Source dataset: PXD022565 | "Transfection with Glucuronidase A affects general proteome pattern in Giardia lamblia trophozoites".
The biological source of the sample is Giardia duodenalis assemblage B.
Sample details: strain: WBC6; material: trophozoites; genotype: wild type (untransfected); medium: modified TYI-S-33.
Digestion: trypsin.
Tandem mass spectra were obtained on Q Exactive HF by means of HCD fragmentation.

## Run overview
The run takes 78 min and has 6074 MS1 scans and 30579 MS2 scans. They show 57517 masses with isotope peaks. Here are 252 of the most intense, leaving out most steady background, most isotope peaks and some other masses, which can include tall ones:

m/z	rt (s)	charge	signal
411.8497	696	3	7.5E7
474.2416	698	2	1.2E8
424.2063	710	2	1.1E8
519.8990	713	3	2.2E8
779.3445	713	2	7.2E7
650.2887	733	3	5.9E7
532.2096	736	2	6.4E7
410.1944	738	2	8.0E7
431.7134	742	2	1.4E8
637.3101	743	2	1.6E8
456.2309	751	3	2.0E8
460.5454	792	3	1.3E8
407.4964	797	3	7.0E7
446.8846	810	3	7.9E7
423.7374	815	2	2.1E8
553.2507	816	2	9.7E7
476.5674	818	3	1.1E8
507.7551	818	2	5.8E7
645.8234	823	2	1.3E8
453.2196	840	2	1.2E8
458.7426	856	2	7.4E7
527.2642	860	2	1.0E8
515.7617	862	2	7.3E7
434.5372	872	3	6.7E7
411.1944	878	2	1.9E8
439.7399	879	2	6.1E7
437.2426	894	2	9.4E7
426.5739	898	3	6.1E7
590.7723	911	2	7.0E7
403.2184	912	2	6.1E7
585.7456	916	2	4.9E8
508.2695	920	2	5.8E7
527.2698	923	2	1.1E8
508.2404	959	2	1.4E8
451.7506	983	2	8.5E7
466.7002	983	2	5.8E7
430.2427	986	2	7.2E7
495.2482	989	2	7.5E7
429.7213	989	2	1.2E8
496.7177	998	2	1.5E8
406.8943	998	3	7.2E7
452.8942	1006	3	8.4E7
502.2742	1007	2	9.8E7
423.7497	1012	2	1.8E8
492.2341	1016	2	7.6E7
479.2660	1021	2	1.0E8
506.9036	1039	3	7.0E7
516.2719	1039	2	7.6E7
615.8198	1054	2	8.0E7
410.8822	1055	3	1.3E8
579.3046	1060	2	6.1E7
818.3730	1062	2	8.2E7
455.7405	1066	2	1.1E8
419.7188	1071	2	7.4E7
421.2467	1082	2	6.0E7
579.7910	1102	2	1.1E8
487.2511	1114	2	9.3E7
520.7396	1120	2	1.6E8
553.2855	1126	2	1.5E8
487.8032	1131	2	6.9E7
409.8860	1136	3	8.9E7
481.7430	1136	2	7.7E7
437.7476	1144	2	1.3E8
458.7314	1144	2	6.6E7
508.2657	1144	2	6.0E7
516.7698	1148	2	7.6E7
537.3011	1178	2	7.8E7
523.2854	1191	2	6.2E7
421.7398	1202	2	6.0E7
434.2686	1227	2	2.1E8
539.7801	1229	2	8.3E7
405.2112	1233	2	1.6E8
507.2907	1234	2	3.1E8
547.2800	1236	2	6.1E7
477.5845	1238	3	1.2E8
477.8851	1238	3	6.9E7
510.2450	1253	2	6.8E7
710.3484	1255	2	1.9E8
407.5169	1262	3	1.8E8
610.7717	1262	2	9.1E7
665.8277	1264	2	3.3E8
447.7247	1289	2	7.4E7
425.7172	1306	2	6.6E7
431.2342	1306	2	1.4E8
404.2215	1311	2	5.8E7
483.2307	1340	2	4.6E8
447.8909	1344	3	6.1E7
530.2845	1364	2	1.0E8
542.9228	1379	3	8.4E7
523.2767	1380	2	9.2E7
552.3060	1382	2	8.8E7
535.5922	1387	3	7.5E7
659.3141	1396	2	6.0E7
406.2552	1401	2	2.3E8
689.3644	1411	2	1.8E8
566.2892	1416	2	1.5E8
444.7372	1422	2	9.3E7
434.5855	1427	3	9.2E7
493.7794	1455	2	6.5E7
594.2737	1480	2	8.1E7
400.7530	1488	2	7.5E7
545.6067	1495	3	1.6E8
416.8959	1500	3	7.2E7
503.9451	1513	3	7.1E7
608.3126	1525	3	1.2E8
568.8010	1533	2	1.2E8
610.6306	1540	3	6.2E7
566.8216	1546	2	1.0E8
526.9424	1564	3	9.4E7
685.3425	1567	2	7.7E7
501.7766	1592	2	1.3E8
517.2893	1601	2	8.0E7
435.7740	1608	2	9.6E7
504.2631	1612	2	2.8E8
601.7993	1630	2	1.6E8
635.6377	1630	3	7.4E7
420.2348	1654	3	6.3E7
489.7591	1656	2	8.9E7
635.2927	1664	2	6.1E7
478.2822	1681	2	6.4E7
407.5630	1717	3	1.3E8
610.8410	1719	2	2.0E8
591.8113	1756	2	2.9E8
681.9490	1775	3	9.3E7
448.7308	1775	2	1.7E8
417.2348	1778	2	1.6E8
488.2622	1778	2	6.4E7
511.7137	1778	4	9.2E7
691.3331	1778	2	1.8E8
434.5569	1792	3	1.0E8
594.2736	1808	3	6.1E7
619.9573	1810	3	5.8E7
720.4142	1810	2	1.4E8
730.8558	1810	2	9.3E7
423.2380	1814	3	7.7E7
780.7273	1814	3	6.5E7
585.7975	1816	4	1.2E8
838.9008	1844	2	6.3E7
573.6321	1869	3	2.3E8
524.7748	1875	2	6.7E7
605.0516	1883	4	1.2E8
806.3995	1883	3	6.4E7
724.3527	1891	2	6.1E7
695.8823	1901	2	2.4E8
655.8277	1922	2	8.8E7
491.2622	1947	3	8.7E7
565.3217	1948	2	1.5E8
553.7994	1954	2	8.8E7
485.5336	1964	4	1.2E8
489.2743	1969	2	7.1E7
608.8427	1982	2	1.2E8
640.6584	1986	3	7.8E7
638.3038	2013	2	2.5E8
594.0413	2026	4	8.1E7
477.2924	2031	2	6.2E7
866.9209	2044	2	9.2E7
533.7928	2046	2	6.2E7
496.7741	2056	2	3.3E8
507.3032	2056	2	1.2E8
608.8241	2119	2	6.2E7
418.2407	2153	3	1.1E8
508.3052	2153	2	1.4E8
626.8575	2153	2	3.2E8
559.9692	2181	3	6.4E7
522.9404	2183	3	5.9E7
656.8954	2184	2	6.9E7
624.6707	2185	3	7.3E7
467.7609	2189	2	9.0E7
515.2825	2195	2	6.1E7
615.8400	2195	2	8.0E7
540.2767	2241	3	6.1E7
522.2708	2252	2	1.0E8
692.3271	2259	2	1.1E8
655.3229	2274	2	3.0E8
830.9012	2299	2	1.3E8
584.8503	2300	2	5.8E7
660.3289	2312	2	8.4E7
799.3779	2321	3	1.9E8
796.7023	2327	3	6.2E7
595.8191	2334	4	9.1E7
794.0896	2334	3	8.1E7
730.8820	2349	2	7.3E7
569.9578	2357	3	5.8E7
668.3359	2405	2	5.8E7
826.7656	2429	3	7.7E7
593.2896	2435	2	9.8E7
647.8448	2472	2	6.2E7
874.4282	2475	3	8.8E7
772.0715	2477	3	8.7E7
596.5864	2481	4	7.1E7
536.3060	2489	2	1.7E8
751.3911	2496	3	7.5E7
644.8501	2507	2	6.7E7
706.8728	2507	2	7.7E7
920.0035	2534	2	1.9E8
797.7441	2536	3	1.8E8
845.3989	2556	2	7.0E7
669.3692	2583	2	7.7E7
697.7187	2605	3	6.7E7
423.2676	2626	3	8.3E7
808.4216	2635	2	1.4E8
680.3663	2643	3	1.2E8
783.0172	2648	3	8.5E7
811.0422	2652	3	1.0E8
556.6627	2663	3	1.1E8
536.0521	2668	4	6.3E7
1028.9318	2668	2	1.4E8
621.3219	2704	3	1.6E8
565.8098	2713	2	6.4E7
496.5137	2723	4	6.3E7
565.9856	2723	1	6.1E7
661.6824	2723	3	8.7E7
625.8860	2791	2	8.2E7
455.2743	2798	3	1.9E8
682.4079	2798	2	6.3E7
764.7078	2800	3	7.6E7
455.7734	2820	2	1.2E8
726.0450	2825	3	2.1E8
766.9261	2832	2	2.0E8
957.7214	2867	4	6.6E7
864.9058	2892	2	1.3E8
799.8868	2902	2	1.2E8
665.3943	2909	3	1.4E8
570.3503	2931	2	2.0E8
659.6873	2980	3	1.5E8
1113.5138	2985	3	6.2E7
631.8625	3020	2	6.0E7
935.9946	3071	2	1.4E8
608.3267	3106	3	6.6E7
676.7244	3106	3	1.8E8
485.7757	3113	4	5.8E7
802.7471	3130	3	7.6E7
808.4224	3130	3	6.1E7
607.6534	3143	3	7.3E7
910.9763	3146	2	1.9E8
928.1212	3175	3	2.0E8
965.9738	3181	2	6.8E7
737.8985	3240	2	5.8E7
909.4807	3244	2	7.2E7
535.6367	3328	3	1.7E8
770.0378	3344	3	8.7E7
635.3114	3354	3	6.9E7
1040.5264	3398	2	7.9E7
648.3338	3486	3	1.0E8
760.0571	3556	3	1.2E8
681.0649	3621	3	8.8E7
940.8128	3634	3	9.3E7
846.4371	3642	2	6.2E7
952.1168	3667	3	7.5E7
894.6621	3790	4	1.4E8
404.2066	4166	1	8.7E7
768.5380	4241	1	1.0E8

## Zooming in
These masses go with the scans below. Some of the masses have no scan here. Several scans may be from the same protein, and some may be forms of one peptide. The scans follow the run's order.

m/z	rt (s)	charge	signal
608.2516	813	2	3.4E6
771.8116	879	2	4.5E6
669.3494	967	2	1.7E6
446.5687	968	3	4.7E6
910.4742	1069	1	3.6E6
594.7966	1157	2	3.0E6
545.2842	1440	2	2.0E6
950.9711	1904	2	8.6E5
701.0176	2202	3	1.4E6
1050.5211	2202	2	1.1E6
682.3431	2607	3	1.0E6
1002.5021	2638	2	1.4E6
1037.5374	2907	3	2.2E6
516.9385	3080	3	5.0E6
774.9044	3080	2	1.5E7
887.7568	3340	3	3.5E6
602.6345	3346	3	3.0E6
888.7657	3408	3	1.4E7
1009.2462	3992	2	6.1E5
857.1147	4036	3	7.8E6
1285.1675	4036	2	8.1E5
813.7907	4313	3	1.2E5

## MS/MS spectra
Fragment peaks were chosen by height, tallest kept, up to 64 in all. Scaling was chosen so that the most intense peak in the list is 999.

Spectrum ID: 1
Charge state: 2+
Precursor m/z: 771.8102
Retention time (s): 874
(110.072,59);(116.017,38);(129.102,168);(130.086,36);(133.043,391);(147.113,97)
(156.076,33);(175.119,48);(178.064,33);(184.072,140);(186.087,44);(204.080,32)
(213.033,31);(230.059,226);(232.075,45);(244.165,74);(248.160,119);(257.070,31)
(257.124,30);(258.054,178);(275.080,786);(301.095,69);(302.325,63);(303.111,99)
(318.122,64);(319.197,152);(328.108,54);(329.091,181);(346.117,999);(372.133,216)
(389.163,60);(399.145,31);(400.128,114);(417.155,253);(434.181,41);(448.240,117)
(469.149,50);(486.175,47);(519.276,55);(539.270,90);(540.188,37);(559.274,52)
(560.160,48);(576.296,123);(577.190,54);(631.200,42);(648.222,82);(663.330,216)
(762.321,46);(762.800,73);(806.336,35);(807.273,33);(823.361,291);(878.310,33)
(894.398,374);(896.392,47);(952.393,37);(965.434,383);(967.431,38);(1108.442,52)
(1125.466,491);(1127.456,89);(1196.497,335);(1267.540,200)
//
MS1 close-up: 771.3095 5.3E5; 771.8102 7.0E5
Top hit: C(+57.02)NAAC(+57.02)AAC(+57.02)SGAEATK with an M+1 precursor
Confidence: 99%
Fragment assignments:
129.102,y1-H2O
130.086,y1-NH3
133.043,a1
147.113,y1
186.087,internal NA
204.080,internal AC(+57.02)-CO
232.075,internal AC(+57.02)
248.160,y2
257.070,b2-H2O
257.124,internal NAA
258.054,b2-NH3
275.080,b2
303.111,internal AAC(+57.02)
318.122,a3
319.197,y3
328.108,b3-H2O
329.091,b3-NH3
346.117,b3
399.145,b4-H2O
400.128,b4-NH3
417.155,b4
448.240,y4
519.276,y5
559.274,y6-NH3
560.160,b5-NH3
576.296,y6
577.190,b5
631.200,b6-NH3
648.222,b6
663.330,y7
762.800,precursor-NH3^2
806.336,y8-NH3
823.361,y8
894.398,y9
965.434,y10
1108.442,y11-NH3
1125.466,y11
1196.497,y12
1267.540,y13

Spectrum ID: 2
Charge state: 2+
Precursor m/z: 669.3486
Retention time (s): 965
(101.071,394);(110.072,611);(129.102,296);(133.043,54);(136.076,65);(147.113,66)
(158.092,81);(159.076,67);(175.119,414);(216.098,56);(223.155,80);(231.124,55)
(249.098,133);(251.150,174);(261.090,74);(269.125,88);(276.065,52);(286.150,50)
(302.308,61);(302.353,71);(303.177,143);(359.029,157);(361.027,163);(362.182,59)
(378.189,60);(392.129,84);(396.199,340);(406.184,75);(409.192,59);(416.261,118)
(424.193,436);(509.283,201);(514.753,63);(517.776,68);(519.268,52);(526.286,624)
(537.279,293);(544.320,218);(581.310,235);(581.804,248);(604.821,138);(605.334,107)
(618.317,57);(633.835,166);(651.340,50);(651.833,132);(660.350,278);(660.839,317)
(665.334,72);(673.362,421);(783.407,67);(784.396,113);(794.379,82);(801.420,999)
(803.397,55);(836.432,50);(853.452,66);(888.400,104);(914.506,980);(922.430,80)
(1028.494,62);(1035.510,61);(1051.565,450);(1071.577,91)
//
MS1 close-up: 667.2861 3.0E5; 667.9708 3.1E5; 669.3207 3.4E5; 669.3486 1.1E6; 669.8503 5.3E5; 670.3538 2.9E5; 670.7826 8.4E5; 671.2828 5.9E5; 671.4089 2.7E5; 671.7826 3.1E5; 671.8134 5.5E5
Top hit: ASQHLQEQLQR
Confidence: 99%
Fragment assignments:
101.071,imm(Q)
110.072,imm(H)
158.092,y1-NH3
159.076,b2
175.119,y1
216.098,internal SQ
223.155,internal HL-CO
251.150,internal HL
269.125,b3-H2O
286.150,y2-NH3
303.177,y2
396.199,a4
406.184,b4-H2O
416.261,y3
424.193,b4
509.283,a5
517.776,y8-NH3^2
519.268,b5-H2O
526.286,y8^2
537.279,b5
544.320,y4
581.310,y9-H2O^2
581.804,y9-NH3^2
633.835,y10^2
660.350,precursor-H2O^2
660.839,precursor-NH3^2
665.334,b6
673.362,y5
783.407,y6-H2O
784.396,y6-NH3
794.379,b7
801.420,y6
914.506,y7
922.430,b8
1051.565,y8

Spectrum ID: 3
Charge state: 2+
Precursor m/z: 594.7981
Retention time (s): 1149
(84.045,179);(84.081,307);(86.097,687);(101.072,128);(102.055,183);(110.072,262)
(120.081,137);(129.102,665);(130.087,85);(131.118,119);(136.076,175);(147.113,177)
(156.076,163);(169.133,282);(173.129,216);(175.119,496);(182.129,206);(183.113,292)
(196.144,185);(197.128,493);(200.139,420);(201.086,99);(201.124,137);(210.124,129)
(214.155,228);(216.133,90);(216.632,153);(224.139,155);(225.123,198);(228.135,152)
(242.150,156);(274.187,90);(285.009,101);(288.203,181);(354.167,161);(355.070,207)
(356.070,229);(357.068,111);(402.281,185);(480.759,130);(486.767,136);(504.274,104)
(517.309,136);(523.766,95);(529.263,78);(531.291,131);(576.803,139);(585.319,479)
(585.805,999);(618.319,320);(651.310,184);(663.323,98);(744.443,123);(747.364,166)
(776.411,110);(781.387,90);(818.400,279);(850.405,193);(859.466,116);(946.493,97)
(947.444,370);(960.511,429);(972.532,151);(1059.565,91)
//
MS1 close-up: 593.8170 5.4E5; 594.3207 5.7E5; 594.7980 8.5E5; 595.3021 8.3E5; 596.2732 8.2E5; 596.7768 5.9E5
Top hit: QLEAENSELR
Confidence: 99%
Fragment assignments:
84.045,imm(E-H2O)
86.097,imm(L/I)
101.072,a1
102.055,imm(E)
175.119,y1
214.155,a2
224.139,b2-H2O
225.123,b2-NH3
242.150,b2
288.203,y2
354.167,b3-NH3
504.274,y4
618.319,y5
747.364,y6
818.400,y7
947.444,y8
Probable co-eluting peptide: QVTDNLDKVR/2 at m/z 594.32, with b2 228.135, y2 274.187, y3 402.281, y4 517.309, y7 859.466, y8 960.511

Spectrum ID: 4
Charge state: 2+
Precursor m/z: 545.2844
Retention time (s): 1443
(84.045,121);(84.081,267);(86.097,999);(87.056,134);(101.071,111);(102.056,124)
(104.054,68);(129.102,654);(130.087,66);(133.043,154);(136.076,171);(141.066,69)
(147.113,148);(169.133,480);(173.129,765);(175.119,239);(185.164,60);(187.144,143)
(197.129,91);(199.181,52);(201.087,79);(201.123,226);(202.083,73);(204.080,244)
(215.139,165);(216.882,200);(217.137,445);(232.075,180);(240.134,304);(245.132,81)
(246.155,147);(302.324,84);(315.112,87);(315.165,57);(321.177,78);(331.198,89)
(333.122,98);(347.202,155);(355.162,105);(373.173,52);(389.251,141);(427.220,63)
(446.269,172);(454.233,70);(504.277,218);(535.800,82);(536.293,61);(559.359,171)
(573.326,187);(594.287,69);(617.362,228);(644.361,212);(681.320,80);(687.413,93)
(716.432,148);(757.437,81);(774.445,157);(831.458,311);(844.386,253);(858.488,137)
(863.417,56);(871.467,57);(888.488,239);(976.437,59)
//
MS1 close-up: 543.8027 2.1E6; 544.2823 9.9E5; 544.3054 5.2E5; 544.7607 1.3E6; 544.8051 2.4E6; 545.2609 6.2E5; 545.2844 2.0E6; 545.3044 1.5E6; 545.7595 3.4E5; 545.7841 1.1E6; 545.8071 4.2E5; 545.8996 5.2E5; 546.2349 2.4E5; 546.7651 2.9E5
Top hit: C(+57.02)ATIAPTLDK
Confidence: 99%
Fragment assignments:
84.081,imm(K-NH3)
86.097,imm(L/I)
129.102,y1-H2O
130.087,y1-NH3
133.043,a1
147.113,y1
204.080,a2
232.075,b2
315.112,b3-H2O
333.122,b3
427.220,internal PTLD
573.326,y5
644.361,y6
757.437,y7
858.488,y8
Probable co-eluting peptide: SLNSQLVTAR/2 at m/z 544.81, with y1 175.119, b2 201.123, y2 246.155, b3 315.165, y3 347.202, y4 446.269, y5 559.359, y6 687.413, y7 774.445, y8 888.488

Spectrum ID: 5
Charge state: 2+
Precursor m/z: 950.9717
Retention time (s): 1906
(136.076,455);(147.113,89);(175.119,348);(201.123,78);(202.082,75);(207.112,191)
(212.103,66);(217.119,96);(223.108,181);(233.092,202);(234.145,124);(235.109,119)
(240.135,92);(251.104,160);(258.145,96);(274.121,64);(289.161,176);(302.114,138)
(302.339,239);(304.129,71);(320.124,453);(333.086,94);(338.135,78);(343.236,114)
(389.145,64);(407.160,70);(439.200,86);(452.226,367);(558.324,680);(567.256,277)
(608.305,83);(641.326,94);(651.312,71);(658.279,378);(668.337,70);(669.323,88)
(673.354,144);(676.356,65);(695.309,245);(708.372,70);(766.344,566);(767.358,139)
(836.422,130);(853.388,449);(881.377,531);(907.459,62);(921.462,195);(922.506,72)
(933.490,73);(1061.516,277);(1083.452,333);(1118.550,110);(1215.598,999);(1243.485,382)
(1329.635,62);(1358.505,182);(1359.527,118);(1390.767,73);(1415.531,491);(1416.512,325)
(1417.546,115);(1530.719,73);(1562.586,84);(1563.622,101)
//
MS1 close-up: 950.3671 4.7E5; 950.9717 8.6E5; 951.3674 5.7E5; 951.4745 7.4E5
Top hit: LSGINSNPGPGAYDPNLSK
Confidence: 99%
Fragment assignments:
136.076,imm(Y)
147.113,y1
201.123,b2
212.103,internal GPG
217.119,y2-NH3
234.145,y2
240.135,b3-H2O
258.145,b3
407.160,internal GAYD
558.324,y5
608.305,y12^2
668.337,b7-H2O
669.323,b7-NH3
673.354,y6
836.422,y7
907.459,y8
1061.516,y10
1118.550,y11
1215.598,y12
1329.635,y13
1530.719,y15
Probable co-eluting peptide: YSSFGDC(+57.02)MADAQDYNR/2 at m/z 950.37, with y1 175.119, b2 251.104, y2 289.161, b3 338.135, y3 452.226, y4 567.256, y5 695.309, y6 766.344, y7 881.377, y9 1083.452, y10 1243.485, y11 1358.505, y12 1415.531

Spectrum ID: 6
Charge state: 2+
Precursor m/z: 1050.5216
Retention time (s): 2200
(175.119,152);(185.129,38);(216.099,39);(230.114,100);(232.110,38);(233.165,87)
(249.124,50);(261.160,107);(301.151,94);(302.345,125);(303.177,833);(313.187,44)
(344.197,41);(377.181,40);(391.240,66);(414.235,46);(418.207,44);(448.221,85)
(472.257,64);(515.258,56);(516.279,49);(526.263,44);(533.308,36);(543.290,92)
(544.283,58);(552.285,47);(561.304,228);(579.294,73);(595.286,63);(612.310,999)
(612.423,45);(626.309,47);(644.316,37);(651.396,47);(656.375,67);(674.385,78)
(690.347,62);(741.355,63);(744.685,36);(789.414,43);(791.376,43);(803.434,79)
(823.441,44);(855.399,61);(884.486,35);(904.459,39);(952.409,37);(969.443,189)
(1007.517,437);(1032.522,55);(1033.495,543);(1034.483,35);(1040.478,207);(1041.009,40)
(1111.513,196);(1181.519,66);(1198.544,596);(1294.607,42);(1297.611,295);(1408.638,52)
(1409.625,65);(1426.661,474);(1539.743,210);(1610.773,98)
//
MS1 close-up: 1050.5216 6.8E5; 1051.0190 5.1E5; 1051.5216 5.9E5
Top hit: LFTQAIEVSAANNEPPDQR
Confidence: 99%
Fragment assignments:
175.119,y1
185.129,internal AI
230.114,internal TQ
233.165,a2
249.124,internal FT
261.160,b2
301.151,internal TQA
303.177,y2
313.187,internal QAI
344.197,b3-H2O
377.181,internal FTQ
414.235,internal TQAI
418.207,y3
448.221,internal FTQA
472.257,b4-H2O
515.258,y4
533.308,a5
543.290,b5-H2O
544.283,b5-NH3
561.304,b5
595.286,y5-NH3
612.310,y5
656.375,b6-H2O
674.385,b6
741.355,y6
803.434,b7
855.399,y7
884.486,b8-H2O
952.409,y8-NH3
969.443,y8
1040.478,y9
1111.513,y10
1181.519,y11-NH3
1198.544,y11
1297.611,y12
1408.638,y13-H2O
1409.625,y13-NH3
1426.661,y13
1539.743,y14
1610.773,y15

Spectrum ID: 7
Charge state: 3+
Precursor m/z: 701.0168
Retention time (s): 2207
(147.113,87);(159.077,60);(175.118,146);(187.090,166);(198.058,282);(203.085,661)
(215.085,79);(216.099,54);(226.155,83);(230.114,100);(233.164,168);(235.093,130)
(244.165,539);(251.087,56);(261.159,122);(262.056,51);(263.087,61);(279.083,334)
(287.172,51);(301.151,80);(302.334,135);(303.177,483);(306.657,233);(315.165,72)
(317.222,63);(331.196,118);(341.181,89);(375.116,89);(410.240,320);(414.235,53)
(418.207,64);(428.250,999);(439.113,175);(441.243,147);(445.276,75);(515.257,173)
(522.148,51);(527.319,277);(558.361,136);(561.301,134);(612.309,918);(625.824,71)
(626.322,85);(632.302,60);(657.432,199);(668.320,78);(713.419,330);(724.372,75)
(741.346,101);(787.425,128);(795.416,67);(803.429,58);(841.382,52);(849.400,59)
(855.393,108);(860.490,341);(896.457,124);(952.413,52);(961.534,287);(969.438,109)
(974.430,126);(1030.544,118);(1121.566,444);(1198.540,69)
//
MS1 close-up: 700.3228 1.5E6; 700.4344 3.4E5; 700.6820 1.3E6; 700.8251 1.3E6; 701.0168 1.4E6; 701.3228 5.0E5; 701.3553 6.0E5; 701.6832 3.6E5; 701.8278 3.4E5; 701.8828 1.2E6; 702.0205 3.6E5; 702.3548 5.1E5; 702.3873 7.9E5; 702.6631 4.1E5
Top hit: LFTQAIEVSAANNEPPDQR with an M+1 precursor
Confidence: 99%
Fragment assignments:
175.118,y1
230.114,internal SAA
233.164,a2
261.159,b2
301.151,internal TQA
303.177,y2
306.657,y5^2
414.235,internal TQAI
418.207,y3
515.257,y4
561.301,b5
612.309,y5
741.346,y6
803.429,b7
855.393,y7
952.413,y8-NH3
969.438,y8
1198.540,y11

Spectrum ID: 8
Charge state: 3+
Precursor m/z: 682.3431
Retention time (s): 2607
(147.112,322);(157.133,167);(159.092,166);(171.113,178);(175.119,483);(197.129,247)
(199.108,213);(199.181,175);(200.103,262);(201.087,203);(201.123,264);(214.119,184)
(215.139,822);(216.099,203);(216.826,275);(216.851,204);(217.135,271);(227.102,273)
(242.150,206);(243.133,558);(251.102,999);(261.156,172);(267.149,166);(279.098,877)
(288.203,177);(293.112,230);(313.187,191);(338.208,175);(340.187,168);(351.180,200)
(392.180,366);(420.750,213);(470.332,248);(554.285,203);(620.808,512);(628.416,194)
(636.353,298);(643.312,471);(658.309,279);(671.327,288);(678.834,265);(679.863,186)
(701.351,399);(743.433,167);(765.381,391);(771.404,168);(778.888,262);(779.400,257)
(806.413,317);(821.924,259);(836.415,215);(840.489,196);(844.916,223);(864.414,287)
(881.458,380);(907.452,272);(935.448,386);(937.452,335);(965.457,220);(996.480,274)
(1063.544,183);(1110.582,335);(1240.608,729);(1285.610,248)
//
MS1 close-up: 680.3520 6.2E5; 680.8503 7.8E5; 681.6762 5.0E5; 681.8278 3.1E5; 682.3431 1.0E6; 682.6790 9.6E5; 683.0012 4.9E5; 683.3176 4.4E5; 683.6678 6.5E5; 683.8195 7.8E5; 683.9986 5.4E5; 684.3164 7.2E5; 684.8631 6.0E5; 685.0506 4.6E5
Top hit: DYLAQLTPFDGSTPNHLR
Confidence: 99%
Fragment assignments:
175.119,y1
251.102,a2
279.098,b2
288.203,y2
313.187,internal LAQ
392.180,b3
620.808,y11^2
636.353,y5
671.327,y12^2
881.458,y8
996.480,y9
1240.608,y11

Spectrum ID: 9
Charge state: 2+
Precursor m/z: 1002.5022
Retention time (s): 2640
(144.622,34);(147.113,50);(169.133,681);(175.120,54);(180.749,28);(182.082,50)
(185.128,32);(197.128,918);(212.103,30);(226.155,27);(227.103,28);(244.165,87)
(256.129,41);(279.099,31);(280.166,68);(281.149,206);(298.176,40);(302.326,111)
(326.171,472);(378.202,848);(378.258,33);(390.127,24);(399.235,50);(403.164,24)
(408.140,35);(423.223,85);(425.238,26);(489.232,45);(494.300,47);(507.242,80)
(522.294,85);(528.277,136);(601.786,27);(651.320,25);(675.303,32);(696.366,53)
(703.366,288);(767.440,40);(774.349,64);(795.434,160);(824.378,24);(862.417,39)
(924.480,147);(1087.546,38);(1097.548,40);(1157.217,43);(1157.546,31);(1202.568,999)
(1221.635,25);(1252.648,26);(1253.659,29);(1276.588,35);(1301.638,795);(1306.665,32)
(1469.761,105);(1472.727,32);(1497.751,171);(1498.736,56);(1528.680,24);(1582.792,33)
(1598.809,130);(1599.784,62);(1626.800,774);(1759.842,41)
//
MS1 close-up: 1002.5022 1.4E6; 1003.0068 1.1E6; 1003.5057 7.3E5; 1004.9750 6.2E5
Top hit: RLEEPAVEYDVPVEPVY
Confidence: 99%
Fragment assignments:
169.133,internal VP-CO
182.082,y1
197.128,internal VP
227.103,internal EP
279.099,internal YD
281.149,y2
326.171,internal PVE
378.202,y3
390.127,internal EYD-H2O
399.235,b3
408.140,internal EYD
423.223,internal PVEP
425.238,internal VPVE
489.232,y4-H2O
507.242,y4
522.294,internal PVEPV
528.277,b4
601.786,b10^2
651.320,b11^2
696.366,b6
703.366,y6
767.440,a7
795.434,b7
924.480,b8
1087.546,b9
1202.568,b10
1301.638,b11
1469.761,a13
1497.751,b13
1598.809,a14
1626.800,b14

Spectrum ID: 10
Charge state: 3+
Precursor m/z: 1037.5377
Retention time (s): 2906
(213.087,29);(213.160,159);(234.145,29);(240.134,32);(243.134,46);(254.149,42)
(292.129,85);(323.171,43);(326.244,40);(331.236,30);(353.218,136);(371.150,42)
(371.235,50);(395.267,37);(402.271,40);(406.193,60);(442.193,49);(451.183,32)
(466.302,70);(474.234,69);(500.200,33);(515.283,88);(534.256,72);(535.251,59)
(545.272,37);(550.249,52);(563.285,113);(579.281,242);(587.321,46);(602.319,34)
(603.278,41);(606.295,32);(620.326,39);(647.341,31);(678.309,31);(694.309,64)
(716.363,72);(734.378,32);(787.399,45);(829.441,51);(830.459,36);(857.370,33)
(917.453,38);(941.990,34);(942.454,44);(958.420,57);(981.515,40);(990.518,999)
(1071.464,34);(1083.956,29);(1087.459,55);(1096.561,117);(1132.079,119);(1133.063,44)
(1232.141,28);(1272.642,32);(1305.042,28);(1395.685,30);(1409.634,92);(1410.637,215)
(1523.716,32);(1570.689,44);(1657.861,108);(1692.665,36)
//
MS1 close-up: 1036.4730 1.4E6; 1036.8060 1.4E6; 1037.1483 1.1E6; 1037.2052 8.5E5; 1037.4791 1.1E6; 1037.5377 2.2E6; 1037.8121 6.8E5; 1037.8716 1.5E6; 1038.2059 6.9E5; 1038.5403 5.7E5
Top hit: YGALELSIAPDPPGAPTESLEKNDEIAALK with an M+1 precursor
Confidence: 90%
Fragment assignments:
292.129,b3
323.171,internal PPGA
331.236,y3
402.271,y4
534.256,b5
535.251,internal PDPPGA
647.341,b6
716.363,b7-H2O
734.378,b7
829.441,y15^2
941.990,y18^2
981.515,y19-H2O^2
990.518,y19^2
1096.561,y21^2
1132.079,y22^2
1232.141,y24^2
1657.861,y15

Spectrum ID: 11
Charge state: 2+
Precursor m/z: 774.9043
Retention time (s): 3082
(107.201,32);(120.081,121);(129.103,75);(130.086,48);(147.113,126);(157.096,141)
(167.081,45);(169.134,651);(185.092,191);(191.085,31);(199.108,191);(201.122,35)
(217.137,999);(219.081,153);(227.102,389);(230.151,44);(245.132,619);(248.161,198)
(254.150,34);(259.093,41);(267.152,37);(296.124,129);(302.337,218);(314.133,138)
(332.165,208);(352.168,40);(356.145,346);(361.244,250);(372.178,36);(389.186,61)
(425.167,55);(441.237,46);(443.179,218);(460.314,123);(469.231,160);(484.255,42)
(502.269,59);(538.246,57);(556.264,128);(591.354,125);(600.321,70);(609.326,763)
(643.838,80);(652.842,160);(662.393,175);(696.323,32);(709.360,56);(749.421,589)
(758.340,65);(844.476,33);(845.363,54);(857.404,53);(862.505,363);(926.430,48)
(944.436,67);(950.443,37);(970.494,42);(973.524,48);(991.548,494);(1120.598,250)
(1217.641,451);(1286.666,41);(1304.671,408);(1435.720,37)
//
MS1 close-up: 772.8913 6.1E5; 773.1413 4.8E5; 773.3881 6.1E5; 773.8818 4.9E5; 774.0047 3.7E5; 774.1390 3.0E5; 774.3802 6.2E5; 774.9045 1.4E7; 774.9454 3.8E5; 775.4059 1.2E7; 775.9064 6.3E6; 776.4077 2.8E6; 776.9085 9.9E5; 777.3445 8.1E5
Top hit: IMSPEEISAMVLTK
Confidence: 99%
Fragment assignments:
129.103,y1-H2O
130.086,y1-NH3
147.113,y1
157.096,internal SP-CO
167.081,internal SP-H2O
185.092,internal SP
191.085,internal MS-CO
199.108,internal PE-CO
201.122,internal IS
217.137,a2
219.081,internal MS
227.102,internal PE
230.151,y2-H2O
245.132,b2
248.161,y2
259.093,internal EE
296.124,internal SPE-H2O
314.133,internal SPE
332.165,b3
356.145,internal PEE
361.244,y3
372.178,internal EEI
389.186,internal SAMV
443.179,internal SPEE
460.314,y4
469.231,internal PEEI
556.264,internal PEEIS
591.354,y5
600.321,y11-H2O^2
609.326,y11^2
643.838,y12-H2O^2
652.842,y12^2
662.393,y6
709.360,y13-H2O^2
749.421,y7
862.505,y8
991.548,y9
1120.598,y10
1217.641,y11
1286.666,y12-H2O
1304.671,y12
1435.720,y13

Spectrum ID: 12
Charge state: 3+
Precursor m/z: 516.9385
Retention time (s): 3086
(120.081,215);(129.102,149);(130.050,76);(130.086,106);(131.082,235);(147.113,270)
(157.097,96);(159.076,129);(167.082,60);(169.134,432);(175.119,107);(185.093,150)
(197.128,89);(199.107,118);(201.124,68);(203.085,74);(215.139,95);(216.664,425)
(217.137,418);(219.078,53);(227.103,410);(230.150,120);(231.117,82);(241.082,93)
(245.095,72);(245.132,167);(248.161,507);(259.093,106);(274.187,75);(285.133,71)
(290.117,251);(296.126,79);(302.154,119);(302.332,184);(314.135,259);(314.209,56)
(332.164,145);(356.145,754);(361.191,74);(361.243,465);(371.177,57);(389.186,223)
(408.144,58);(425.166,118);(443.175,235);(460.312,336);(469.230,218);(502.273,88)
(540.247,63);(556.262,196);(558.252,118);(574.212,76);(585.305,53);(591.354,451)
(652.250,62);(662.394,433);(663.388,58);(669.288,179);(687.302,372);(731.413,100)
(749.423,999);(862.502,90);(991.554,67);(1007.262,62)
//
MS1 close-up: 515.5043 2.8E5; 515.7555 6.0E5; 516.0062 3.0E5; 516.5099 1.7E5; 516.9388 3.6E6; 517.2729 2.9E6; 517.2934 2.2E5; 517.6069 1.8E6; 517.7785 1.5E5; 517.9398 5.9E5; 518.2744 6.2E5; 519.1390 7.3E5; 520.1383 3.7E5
Same neutral mass as scan 11, at another charge and at about the same time. Recurring here: scan 11's y2, y3, y4, y5, y6, y7, y8 and y9.
Top hit: IMSPEEISAMVLTK
Confidence: 99%
Fragment assignments:
129.102,y1-H2O
130.086,y1-NH3
131.082,internal SA-CO
147.113,y1
157.097,internal SP-CO
159.076,internal SA
167.082,internal SP-H2O
185.093,internal SP
197.128,internal LT-H2O
199.107,internal PE-CO
201.124,internal IS
203.085,internal AM
215.139,internal LT
217.137,a2
219.078,internal MS
227.103,internal PE
230.150,y2-H2O
231.117,internal MV
241.082,internal EE-H2O
245.132,b2
248.161,y2
259.093,internal EE
290.117,internal SAM
296.126,internal SPE-H2O
302.154,internal AMV
314.135,internal SPE
314.209,internal VLT
332.164,b3
356.145,internal PEE
361.243,y3
389.186,internal SAMV
443.175,internal SPEE
460.312,y4
469.230,internal PEEI
540.247,b5-H2O
556.262,internal PEEIS
591.354,y5
662.394,y6
669.288,b6-H2O
687.302,b6
731.413,y7-H2O
749.423,y7
862.502,y8
991.554,y9

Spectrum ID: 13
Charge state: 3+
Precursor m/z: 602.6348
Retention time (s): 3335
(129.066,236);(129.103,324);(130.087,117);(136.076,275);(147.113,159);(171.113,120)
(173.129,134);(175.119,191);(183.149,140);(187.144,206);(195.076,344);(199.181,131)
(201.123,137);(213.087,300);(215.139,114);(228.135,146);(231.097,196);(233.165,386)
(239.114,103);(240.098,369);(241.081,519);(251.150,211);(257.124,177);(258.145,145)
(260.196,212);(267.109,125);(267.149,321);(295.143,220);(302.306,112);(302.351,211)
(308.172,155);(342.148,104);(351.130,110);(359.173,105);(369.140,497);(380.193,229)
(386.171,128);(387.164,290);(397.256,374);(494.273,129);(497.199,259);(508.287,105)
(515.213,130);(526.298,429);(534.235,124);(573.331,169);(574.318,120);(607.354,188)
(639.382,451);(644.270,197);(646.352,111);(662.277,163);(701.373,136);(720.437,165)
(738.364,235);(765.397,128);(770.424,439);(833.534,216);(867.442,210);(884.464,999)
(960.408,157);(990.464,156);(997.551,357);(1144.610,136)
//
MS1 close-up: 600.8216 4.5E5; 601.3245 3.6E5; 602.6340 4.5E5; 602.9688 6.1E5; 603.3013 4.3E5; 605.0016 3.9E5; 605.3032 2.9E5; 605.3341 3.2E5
Top hit: EEQQFFINMIEHLK
Confidence: 99%
Fragment assignments:
129.103,y1-H2O
130.087,y1-NH3
147.113,y1
228.135,internal IN
231.097,a2
239.114,internal EH-CO
241.081,b2-H2O
251.150,internal HL
257.124,internal QQ
260.196,y2
267.109,internal EH
267.149,internal FF-CO
295.143,internal FF
359.173,internal INM
369.140,b3-H2O
380.193,internal IEH
397.256,y3
497.199,b4-H2O
508.287,y4-H2O
515.213,b4
526.298,y4
639.382,y5
644.270,b5-H2O
646.352,y10^2
662.277,b5
701.373,y11-H2O^2
765.397,y12-H2O^2
770.424,y6
867.442,y7-NH3
884.464,y7
997.551,y8
1144.610,y9

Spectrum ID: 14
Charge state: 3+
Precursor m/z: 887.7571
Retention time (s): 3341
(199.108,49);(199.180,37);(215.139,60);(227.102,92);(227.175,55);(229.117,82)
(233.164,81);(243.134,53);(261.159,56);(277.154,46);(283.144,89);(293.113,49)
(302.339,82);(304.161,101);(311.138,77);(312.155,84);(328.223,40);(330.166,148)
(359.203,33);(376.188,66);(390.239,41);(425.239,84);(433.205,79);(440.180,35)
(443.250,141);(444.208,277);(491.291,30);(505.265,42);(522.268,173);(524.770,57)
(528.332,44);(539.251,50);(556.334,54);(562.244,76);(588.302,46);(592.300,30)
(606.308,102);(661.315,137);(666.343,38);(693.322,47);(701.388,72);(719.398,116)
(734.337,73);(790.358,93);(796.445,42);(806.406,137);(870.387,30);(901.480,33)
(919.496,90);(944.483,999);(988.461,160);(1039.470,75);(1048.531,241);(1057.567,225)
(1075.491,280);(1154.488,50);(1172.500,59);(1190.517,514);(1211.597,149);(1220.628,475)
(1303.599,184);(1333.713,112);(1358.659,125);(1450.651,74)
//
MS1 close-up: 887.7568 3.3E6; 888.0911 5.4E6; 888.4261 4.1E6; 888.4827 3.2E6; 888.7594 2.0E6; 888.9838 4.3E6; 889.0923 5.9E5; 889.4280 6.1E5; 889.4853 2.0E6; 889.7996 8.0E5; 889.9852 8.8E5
Top hit: YDKGTQLLEYFIDSTPEVEEER
Confidence: 99%
Fragment assignments:
199.108,internal TP
199.180,internal LL-CO
215.139,internal LE-CO
227.102,internal PE
227.175,internal LL
229.117,internal ID
233.164,internal FI-CO
243.134,internal LE
261.159,internal FI
283.144,internal YF-CO
293.113,internal EY
304.161,y2
311.138,internal YF
376.188,internal FID
433.205,y3
440.180,internal EYF
444.208,y7^2
524.770,b9^2
539.251,internal YFID
562.244,y4
606.308,b10^2
661.315,y5
693.322,b6
790.358,y6
806.406,b7
870.387,y7-NH3
901.480,b8-H2O
919.496,b8
988.461,y8
1048.531,b9
1075.491,y9
1172.500,y10-H2O
1190.517,y10
1211.597,b10
1303.599,y11
1358.659,b11

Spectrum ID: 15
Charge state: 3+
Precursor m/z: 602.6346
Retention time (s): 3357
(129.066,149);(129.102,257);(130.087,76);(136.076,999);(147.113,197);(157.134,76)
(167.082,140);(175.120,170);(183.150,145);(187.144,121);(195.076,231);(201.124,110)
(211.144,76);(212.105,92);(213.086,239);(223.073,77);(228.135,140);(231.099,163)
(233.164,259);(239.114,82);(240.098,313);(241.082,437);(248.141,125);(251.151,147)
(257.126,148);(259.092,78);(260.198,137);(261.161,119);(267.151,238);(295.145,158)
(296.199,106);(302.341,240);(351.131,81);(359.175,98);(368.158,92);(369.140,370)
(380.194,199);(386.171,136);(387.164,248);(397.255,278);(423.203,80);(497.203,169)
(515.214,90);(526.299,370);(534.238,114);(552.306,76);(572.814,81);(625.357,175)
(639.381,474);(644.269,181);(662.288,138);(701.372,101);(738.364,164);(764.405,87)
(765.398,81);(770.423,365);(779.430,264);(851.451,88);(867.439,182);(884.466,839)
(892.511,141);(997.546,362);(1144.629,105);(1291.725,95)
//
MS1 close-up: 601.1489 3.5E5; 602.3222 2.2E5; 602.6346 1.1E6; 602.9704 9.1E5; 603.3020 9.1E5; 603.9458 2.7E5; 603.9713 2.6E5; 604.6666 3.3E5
Same precursor as scan 13 and at about the same time. The peaks in common include that scan's y2, y3, y4, y5, y6, y7, y8 and y9.
Top hit: EEQQFFINMIEHLK
Confidence: 99%
Fragment assignments:
129.102,y1-H2O
130.087,y1-NH3
147.113,y1
228.135,internal IN
231.099,a2
233.164,internal FI-CO
241.082,b2-H2O
251.151,internal HL
257.126,internal QQ
259.092,b2
260.198,y2
261.161,internal FI
267.151,internal FF-CO
295.145,internal FF
359.175,internal INM
369.140,b3-H2O
380.194,internal IEH
397.255,y3
423.203,internal QFF
497.203,b4-H2O
515.214,b4
526.299,y4
572.814,y9^2
639.381,y5
644.269,b5-H2O
662.288,b5
701.372,y11-H2O^2
765.398,y12-H2O^2
770.423,y6
867.439,y7-NH3
884.466,y7
997.546,y8
1144.629,y9

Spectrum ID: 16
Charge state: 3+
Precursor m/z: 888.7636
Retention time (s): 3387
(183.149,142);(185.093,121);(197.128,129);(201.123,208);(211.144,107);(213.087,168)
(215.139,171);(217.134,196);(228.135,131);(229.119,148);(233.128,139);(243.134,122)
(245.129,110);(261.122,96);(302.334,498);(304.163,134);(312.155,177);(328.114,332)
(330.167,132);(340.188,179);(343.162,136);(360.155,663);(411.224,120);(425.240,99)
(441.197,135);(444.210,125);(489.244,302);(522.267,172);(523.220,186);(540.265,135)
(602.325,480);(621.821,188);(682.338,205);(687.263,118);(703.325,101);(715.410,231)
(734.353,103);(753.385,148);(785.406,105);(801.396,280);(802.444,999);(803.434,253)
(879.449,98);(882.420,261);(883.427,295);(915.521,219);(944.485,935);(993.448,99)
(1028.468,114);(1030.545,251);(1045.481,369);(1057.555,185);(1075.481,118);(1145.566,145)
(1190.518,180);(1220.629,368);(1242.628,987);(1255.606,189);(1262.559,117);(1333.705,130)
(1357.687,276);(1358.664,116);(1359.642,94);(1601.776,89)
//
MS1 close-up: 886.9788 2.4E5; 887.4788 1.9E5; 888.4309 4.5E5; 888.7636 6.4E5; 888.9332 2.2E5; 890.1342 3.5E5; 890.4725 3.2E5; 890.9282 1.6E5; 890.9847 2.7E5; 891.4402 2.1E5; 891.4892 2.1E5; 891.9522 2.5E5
Top hit: YDKGTQLLEYFIDSTPEVEEER with an M+3 precursor
Confidence: 55%
Other possibilities: anything else [45%]
Fragment assignments:
304.163,y2
444.210,y7^2
1075.481,y9
1190.518,y10
1358.664,b11

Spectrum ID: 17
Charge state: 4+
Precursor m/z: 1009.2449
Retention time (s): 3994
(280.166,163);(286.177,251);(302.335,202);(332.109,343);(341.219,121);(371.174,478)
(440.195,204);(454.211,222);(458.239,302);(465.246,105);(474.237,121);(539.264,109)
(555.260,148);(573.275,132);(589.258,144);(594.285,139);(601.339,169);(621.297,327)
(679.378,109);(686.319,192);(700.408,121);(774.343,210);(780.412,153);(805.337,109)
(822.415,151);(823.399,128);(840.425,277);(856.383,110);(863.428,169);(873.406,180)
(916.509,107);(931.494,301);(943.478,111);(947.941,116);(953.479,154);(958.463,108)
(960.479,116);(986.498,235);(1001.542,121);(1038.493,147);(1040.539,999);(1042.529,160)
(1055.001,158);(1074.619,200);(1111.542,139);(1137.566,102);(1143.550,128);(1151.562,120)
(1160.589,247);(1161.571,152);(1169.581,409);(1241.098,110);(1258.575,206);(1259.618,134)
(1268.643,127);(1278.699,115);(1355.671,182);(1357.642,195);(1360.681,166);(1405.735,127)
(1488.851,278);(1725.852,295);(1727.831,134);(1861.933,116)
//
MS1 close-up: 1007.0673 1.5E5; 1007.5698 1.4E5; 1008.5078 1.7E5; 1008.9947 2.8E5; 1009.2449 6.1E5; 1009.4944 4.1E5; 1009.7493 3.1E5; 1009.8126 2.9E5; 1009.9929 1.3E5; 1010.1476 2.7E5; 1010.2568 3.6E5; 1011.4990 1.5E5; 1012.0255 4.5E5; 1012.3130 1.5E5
Top hit: LMSAASQPDEASHGTEYDVAVLQSALTVADDIINDKTR with an M+2 precursor
Confidence: 30%
Other possibilities: anything else [70%]
Fragment assignments:
474.237,b5
1143.550,y10-NH3
1160.589,y10
1360.681,y12
1727.831,y32-NH3^2

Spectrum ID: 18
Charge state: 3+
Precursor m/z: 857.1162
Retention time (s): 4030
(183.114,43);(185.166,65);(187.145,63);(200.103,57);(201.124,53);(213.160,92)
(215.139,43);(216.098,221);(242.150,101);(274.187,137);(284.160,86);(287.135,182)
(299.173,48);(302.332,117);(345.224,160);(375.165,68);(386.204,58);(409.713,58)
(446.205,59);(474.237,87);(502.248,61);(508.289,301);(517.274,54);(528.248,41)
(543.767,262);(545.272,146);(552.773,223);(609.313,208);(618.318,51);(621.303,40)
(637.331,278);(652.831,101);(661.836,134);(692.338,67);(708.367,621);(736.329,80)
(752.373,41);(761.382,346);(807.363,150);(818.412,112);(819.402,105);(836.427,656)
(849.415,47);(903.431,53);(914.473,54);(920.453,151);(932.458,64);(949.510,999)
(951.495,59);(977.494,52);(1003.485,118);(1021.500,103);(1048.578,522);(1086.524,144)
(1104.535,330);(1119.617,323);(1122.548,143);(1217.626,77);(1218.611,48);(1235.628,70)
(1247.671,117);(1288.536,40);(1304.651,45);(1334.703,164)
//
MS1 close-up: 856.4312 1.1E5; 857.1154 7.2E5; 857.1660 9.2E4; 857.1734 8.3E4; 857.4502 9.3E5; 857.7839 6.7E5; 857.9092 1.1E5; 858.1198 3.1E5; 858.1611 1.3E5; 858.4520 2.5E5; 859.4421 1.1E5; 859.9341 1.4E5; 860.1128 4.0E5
Top hit: APYNVFDLTTISQAVLQAEYAVR
Confidence: 99%
Fragment assignments:
183.114,internal IS-H2O
185.166,internal VL-CO
187.145,internal LT-CO
200.103,internal QA
201.124,internal IS
213.160,internal VL
215.139,internal LT
216.098,internal SQ
242.150,internal LQ
274.187,y2
287.135,internal SQA
299.173,internal QAV
345.224,y3
375.165,internal PYN
386.204,internal SQAV
409.713,y7-H2O^2
446.205,b4
474.237,internal PYNV
508.289,y4
517.274,a5
528.248,b5-NH3
545.272,b5
621.303,internal PYNVF
637.331,y5
692.338,b6
708.367,y6
736.329,internal PYNVFD
807.363,b7
818.412,y7-H2O
819.402,y7-NH3
836.427,y7
903.431,b8-NH3
920.453,b8
949.510,y8
1003.485,b9-H2O
1021.500,b9
1048.578,y9
1104.535,b10-H2O
1119.617,y10
1122.548,b10
1217.626,b11-H2O
1218.611,b11-NH3
1235.628,b11
1247.671,y11
1304.651,b12-H2O
1334.703,y12

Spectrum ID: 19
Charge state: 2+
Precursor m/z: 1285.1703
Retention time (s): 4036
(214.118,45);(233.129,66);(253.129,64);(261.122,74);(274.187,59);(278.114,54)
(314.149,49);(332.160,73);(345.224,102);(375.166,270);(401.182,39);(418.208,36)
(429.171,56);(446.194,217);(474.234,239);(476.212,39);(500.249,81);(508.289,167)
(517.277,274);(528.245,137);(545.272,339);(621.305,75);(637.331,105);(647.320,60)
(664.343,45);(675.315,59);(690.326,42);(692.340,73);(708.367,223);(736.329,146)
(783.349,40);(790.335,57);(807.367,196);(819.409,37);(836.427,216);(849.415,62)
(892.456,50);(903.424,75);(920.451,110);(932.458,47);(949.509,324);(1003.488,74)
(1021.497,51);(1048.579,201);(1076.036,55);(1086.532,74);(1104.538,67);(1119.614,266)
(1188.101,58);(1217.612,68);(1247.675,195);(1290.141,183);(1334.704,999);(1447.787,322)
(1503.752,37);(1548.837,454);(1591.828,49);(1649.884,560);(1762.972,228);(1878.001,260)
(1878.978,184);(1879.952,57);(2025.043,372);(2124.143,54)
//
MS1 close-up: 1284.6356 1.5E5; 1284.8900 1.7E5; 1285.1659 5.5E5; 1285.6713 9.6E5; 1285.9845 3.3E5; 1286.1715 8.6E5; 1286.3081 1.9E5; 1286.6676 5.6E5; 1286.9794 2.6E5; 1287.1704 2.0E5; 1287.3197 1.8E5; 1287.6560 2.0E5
Same neutral mass as scan 18, at another charge and at about the same time. Recurring here: that scan's y5, y6, y7, y8, y9, y10, y11 and y12.
Top hit: APYNVFDLTTISQAVLQAEYAVR
Confidence: 99%
Fragment assignments:
214.118,internal NV
233.129,internal PY-CO
261.122,internal PY
274.187,y2
278.114,internal YN
314.149,b3-H2O
332.160,b3
345.224,y3
375.166,internal PYN
474.234,internal PYNV
476.212,internal NVFD
508.289,y4
517.277,a5
528.245,b5-NH3
545.272,b5
621.305,internal PYNVF
637.331,y5
664.343,a6
675.315,b6-NH3
692.340,b6
708.367,y6
736.329,internal PYNVFD
790.335,b7-NH3
807.367,b7
836.427,y7
892.456,a8
903.424,b8-NH3
920.451,b8
949.509,y8
1003.488,b9-H2O
1021.497,b9
1048.579,y9
1104.538,b10-H2O
1119.614,y10
1217.612,b11-H2O
1247.675,y11
1334.704,y12
1447.787,y13
1503.752,b14-H2O
1548.837,y14
1649.884,y15
1762.972,y16
1878.001,y17
2124.143,y19

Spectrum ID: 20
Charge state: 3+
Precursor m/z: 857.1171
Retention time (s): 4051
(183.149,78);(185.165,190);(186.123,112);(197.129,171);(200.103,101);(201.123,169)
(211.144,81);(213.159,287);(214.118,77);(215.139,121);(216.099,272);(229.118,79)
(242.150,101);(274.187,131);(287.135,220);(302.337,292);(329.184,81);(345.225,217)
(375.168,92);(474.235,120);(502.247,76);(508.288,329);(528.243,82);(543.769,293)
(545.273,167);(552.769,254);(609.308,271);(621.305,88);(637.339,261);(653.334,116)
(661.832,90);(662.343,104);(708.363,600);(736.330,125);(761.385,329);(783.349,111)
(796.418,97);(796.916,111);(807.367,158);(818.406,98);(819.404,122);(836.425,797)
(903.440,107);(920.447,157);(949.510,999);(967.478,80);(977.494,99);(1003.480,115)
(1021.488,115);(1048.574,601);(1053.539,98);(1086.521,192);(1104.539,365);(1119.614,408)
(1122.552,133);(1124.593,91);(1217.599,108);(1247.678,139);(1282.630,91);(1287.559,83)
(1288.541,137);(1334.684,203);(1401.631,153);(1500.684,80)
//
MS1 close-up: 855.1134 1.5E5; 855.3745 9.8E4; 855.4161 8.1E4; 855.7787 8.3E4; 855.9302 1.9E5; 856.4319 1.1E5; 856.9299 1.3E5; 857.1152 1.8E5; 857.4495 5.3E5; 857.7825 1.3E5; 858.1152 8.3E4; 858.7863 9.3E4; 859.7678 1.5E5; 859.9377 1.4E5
Same precursor as scan 18 and at about the same time. The peaks in common include scan 18's y5, y6, y7, y8, y9, y10, y11 and y12.
Top hit: APYNVFDLTTISQAVLQAEYAVR
Confidence: 99%
Fragment assignments:
185.165,internal VL-CO
186.123,internal NV-CO
197.129,internal LT-H2O
200.103,internal QA
201.123,internal IS
213.159,internal VL
214.118,internal NV
215.139,internal LT
216.099,internal SQ
229.118,internal DL
242.150,internal LQ
274.187,y2
287.135,internal SQA
329.184,internal ISQ
345.225,y3
375.168,internal PYN
474.235,internal PYNV
508.288,y4
528.243,b5-NH3
545.273,b5
621.305,internal PYNVF
637.339,y5
708.363,y6
736.330,internal PYNVFD
807.367,b7
818.406,y7-H2O
819.404,y7-NH3
836.425,y7
903.440,b8-NH3
920.447,b8
949.510,y8
1003.480,b9-H2O
1021.488,b9
1048.574,y9
1104.539,b10-H2O
1119.614,y10
1122.552,b10
1217.599,b11-H2O
1247.678,y11
1334.684,y12

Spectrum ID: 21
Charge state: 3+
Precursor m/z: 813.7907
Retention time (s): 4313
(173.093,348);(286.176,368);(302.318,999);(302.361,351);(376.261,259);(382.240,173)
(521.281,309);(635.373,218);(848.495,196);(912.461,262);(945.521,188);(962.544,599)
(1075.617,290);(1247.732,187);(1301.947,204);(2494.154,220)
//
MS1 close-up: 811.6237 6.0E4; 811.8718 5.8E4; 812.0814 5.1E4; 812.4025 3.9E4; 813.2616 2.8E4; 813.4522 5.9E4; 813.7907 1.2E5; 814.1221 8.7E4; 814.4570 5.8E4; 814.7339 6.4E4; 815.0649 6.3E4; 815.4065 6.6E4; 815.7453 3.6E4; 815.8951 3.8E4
Top hit: TALMLAAITGFTTAINTLLFQAR with an M+1 precursor
Confidence: 90%
Fragment assignments:
173.093,b2
286.176,b3
521.281,y4
848.495,y7
945.521,y8-NH3
962.544,y8
1075.617,y9
1247.732,y11

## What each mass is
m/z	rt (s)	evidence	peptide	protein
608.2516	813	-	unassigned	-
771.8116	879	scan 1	C(+57.02)NAAC(+57.02)AAC(+57.02)SGAEATK with an M+1 precursor	-
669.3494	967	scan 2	ASQHLQEQLQR	-
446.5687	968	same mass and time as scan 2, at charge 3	ASQHLQEQLQR	-
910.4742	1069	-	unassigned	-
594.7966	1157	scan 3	QLEAENSELR	-
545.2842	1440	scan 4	C(+57.02)ATIAPTLDK	-
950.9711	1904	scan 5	LSGINSNPGPGAYDPNLSK	-
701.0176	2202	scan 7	LFTQAIEVSAANNEPPDQR with an M+1 precursor	-
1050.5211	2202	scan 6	LFTQAIEVSAANNEPPDQR	-
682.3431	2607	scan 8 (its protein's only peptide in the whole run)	DYLAQLTPFDGSTPNHLR	Uncharacterized protein (A0A132NTD9) (rests on one peptide)
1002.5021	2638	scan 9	RLEEPAVEYDVPVEPVY	-
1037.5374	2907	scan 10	YGALELSIAPDPPGAPTESLEKNDEIAALK with an M+1 precursor	-
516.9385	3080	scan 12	IMSPEEISAMVLTK	-
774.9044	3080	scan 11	IMSPEEISAMVLTK	-
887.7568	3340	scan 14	YDKGTQLLEYFIDSTPEVEEER	-
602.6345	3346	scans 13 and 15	EEQQFFINMIEHLK	-
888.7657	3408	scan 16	YDKGTQLLEYFIDSTPEVEEER with an M+3 precursor (uncertain)	-
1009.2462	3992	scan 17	LMSAASQPDEASHGTEYDVAVLQSALTVADDIINDKTR with an M+2 precursor (only a guess)	-
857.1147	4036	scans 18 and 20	APYNVFDLTTISQAVLQAEYAVR	-
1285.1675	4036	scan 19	APYNVFDLTTISQAVLQAEYAVR	-
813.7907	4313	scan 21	TALMLAAITGFTTAINTLLFQAR with an M+1 precursor	-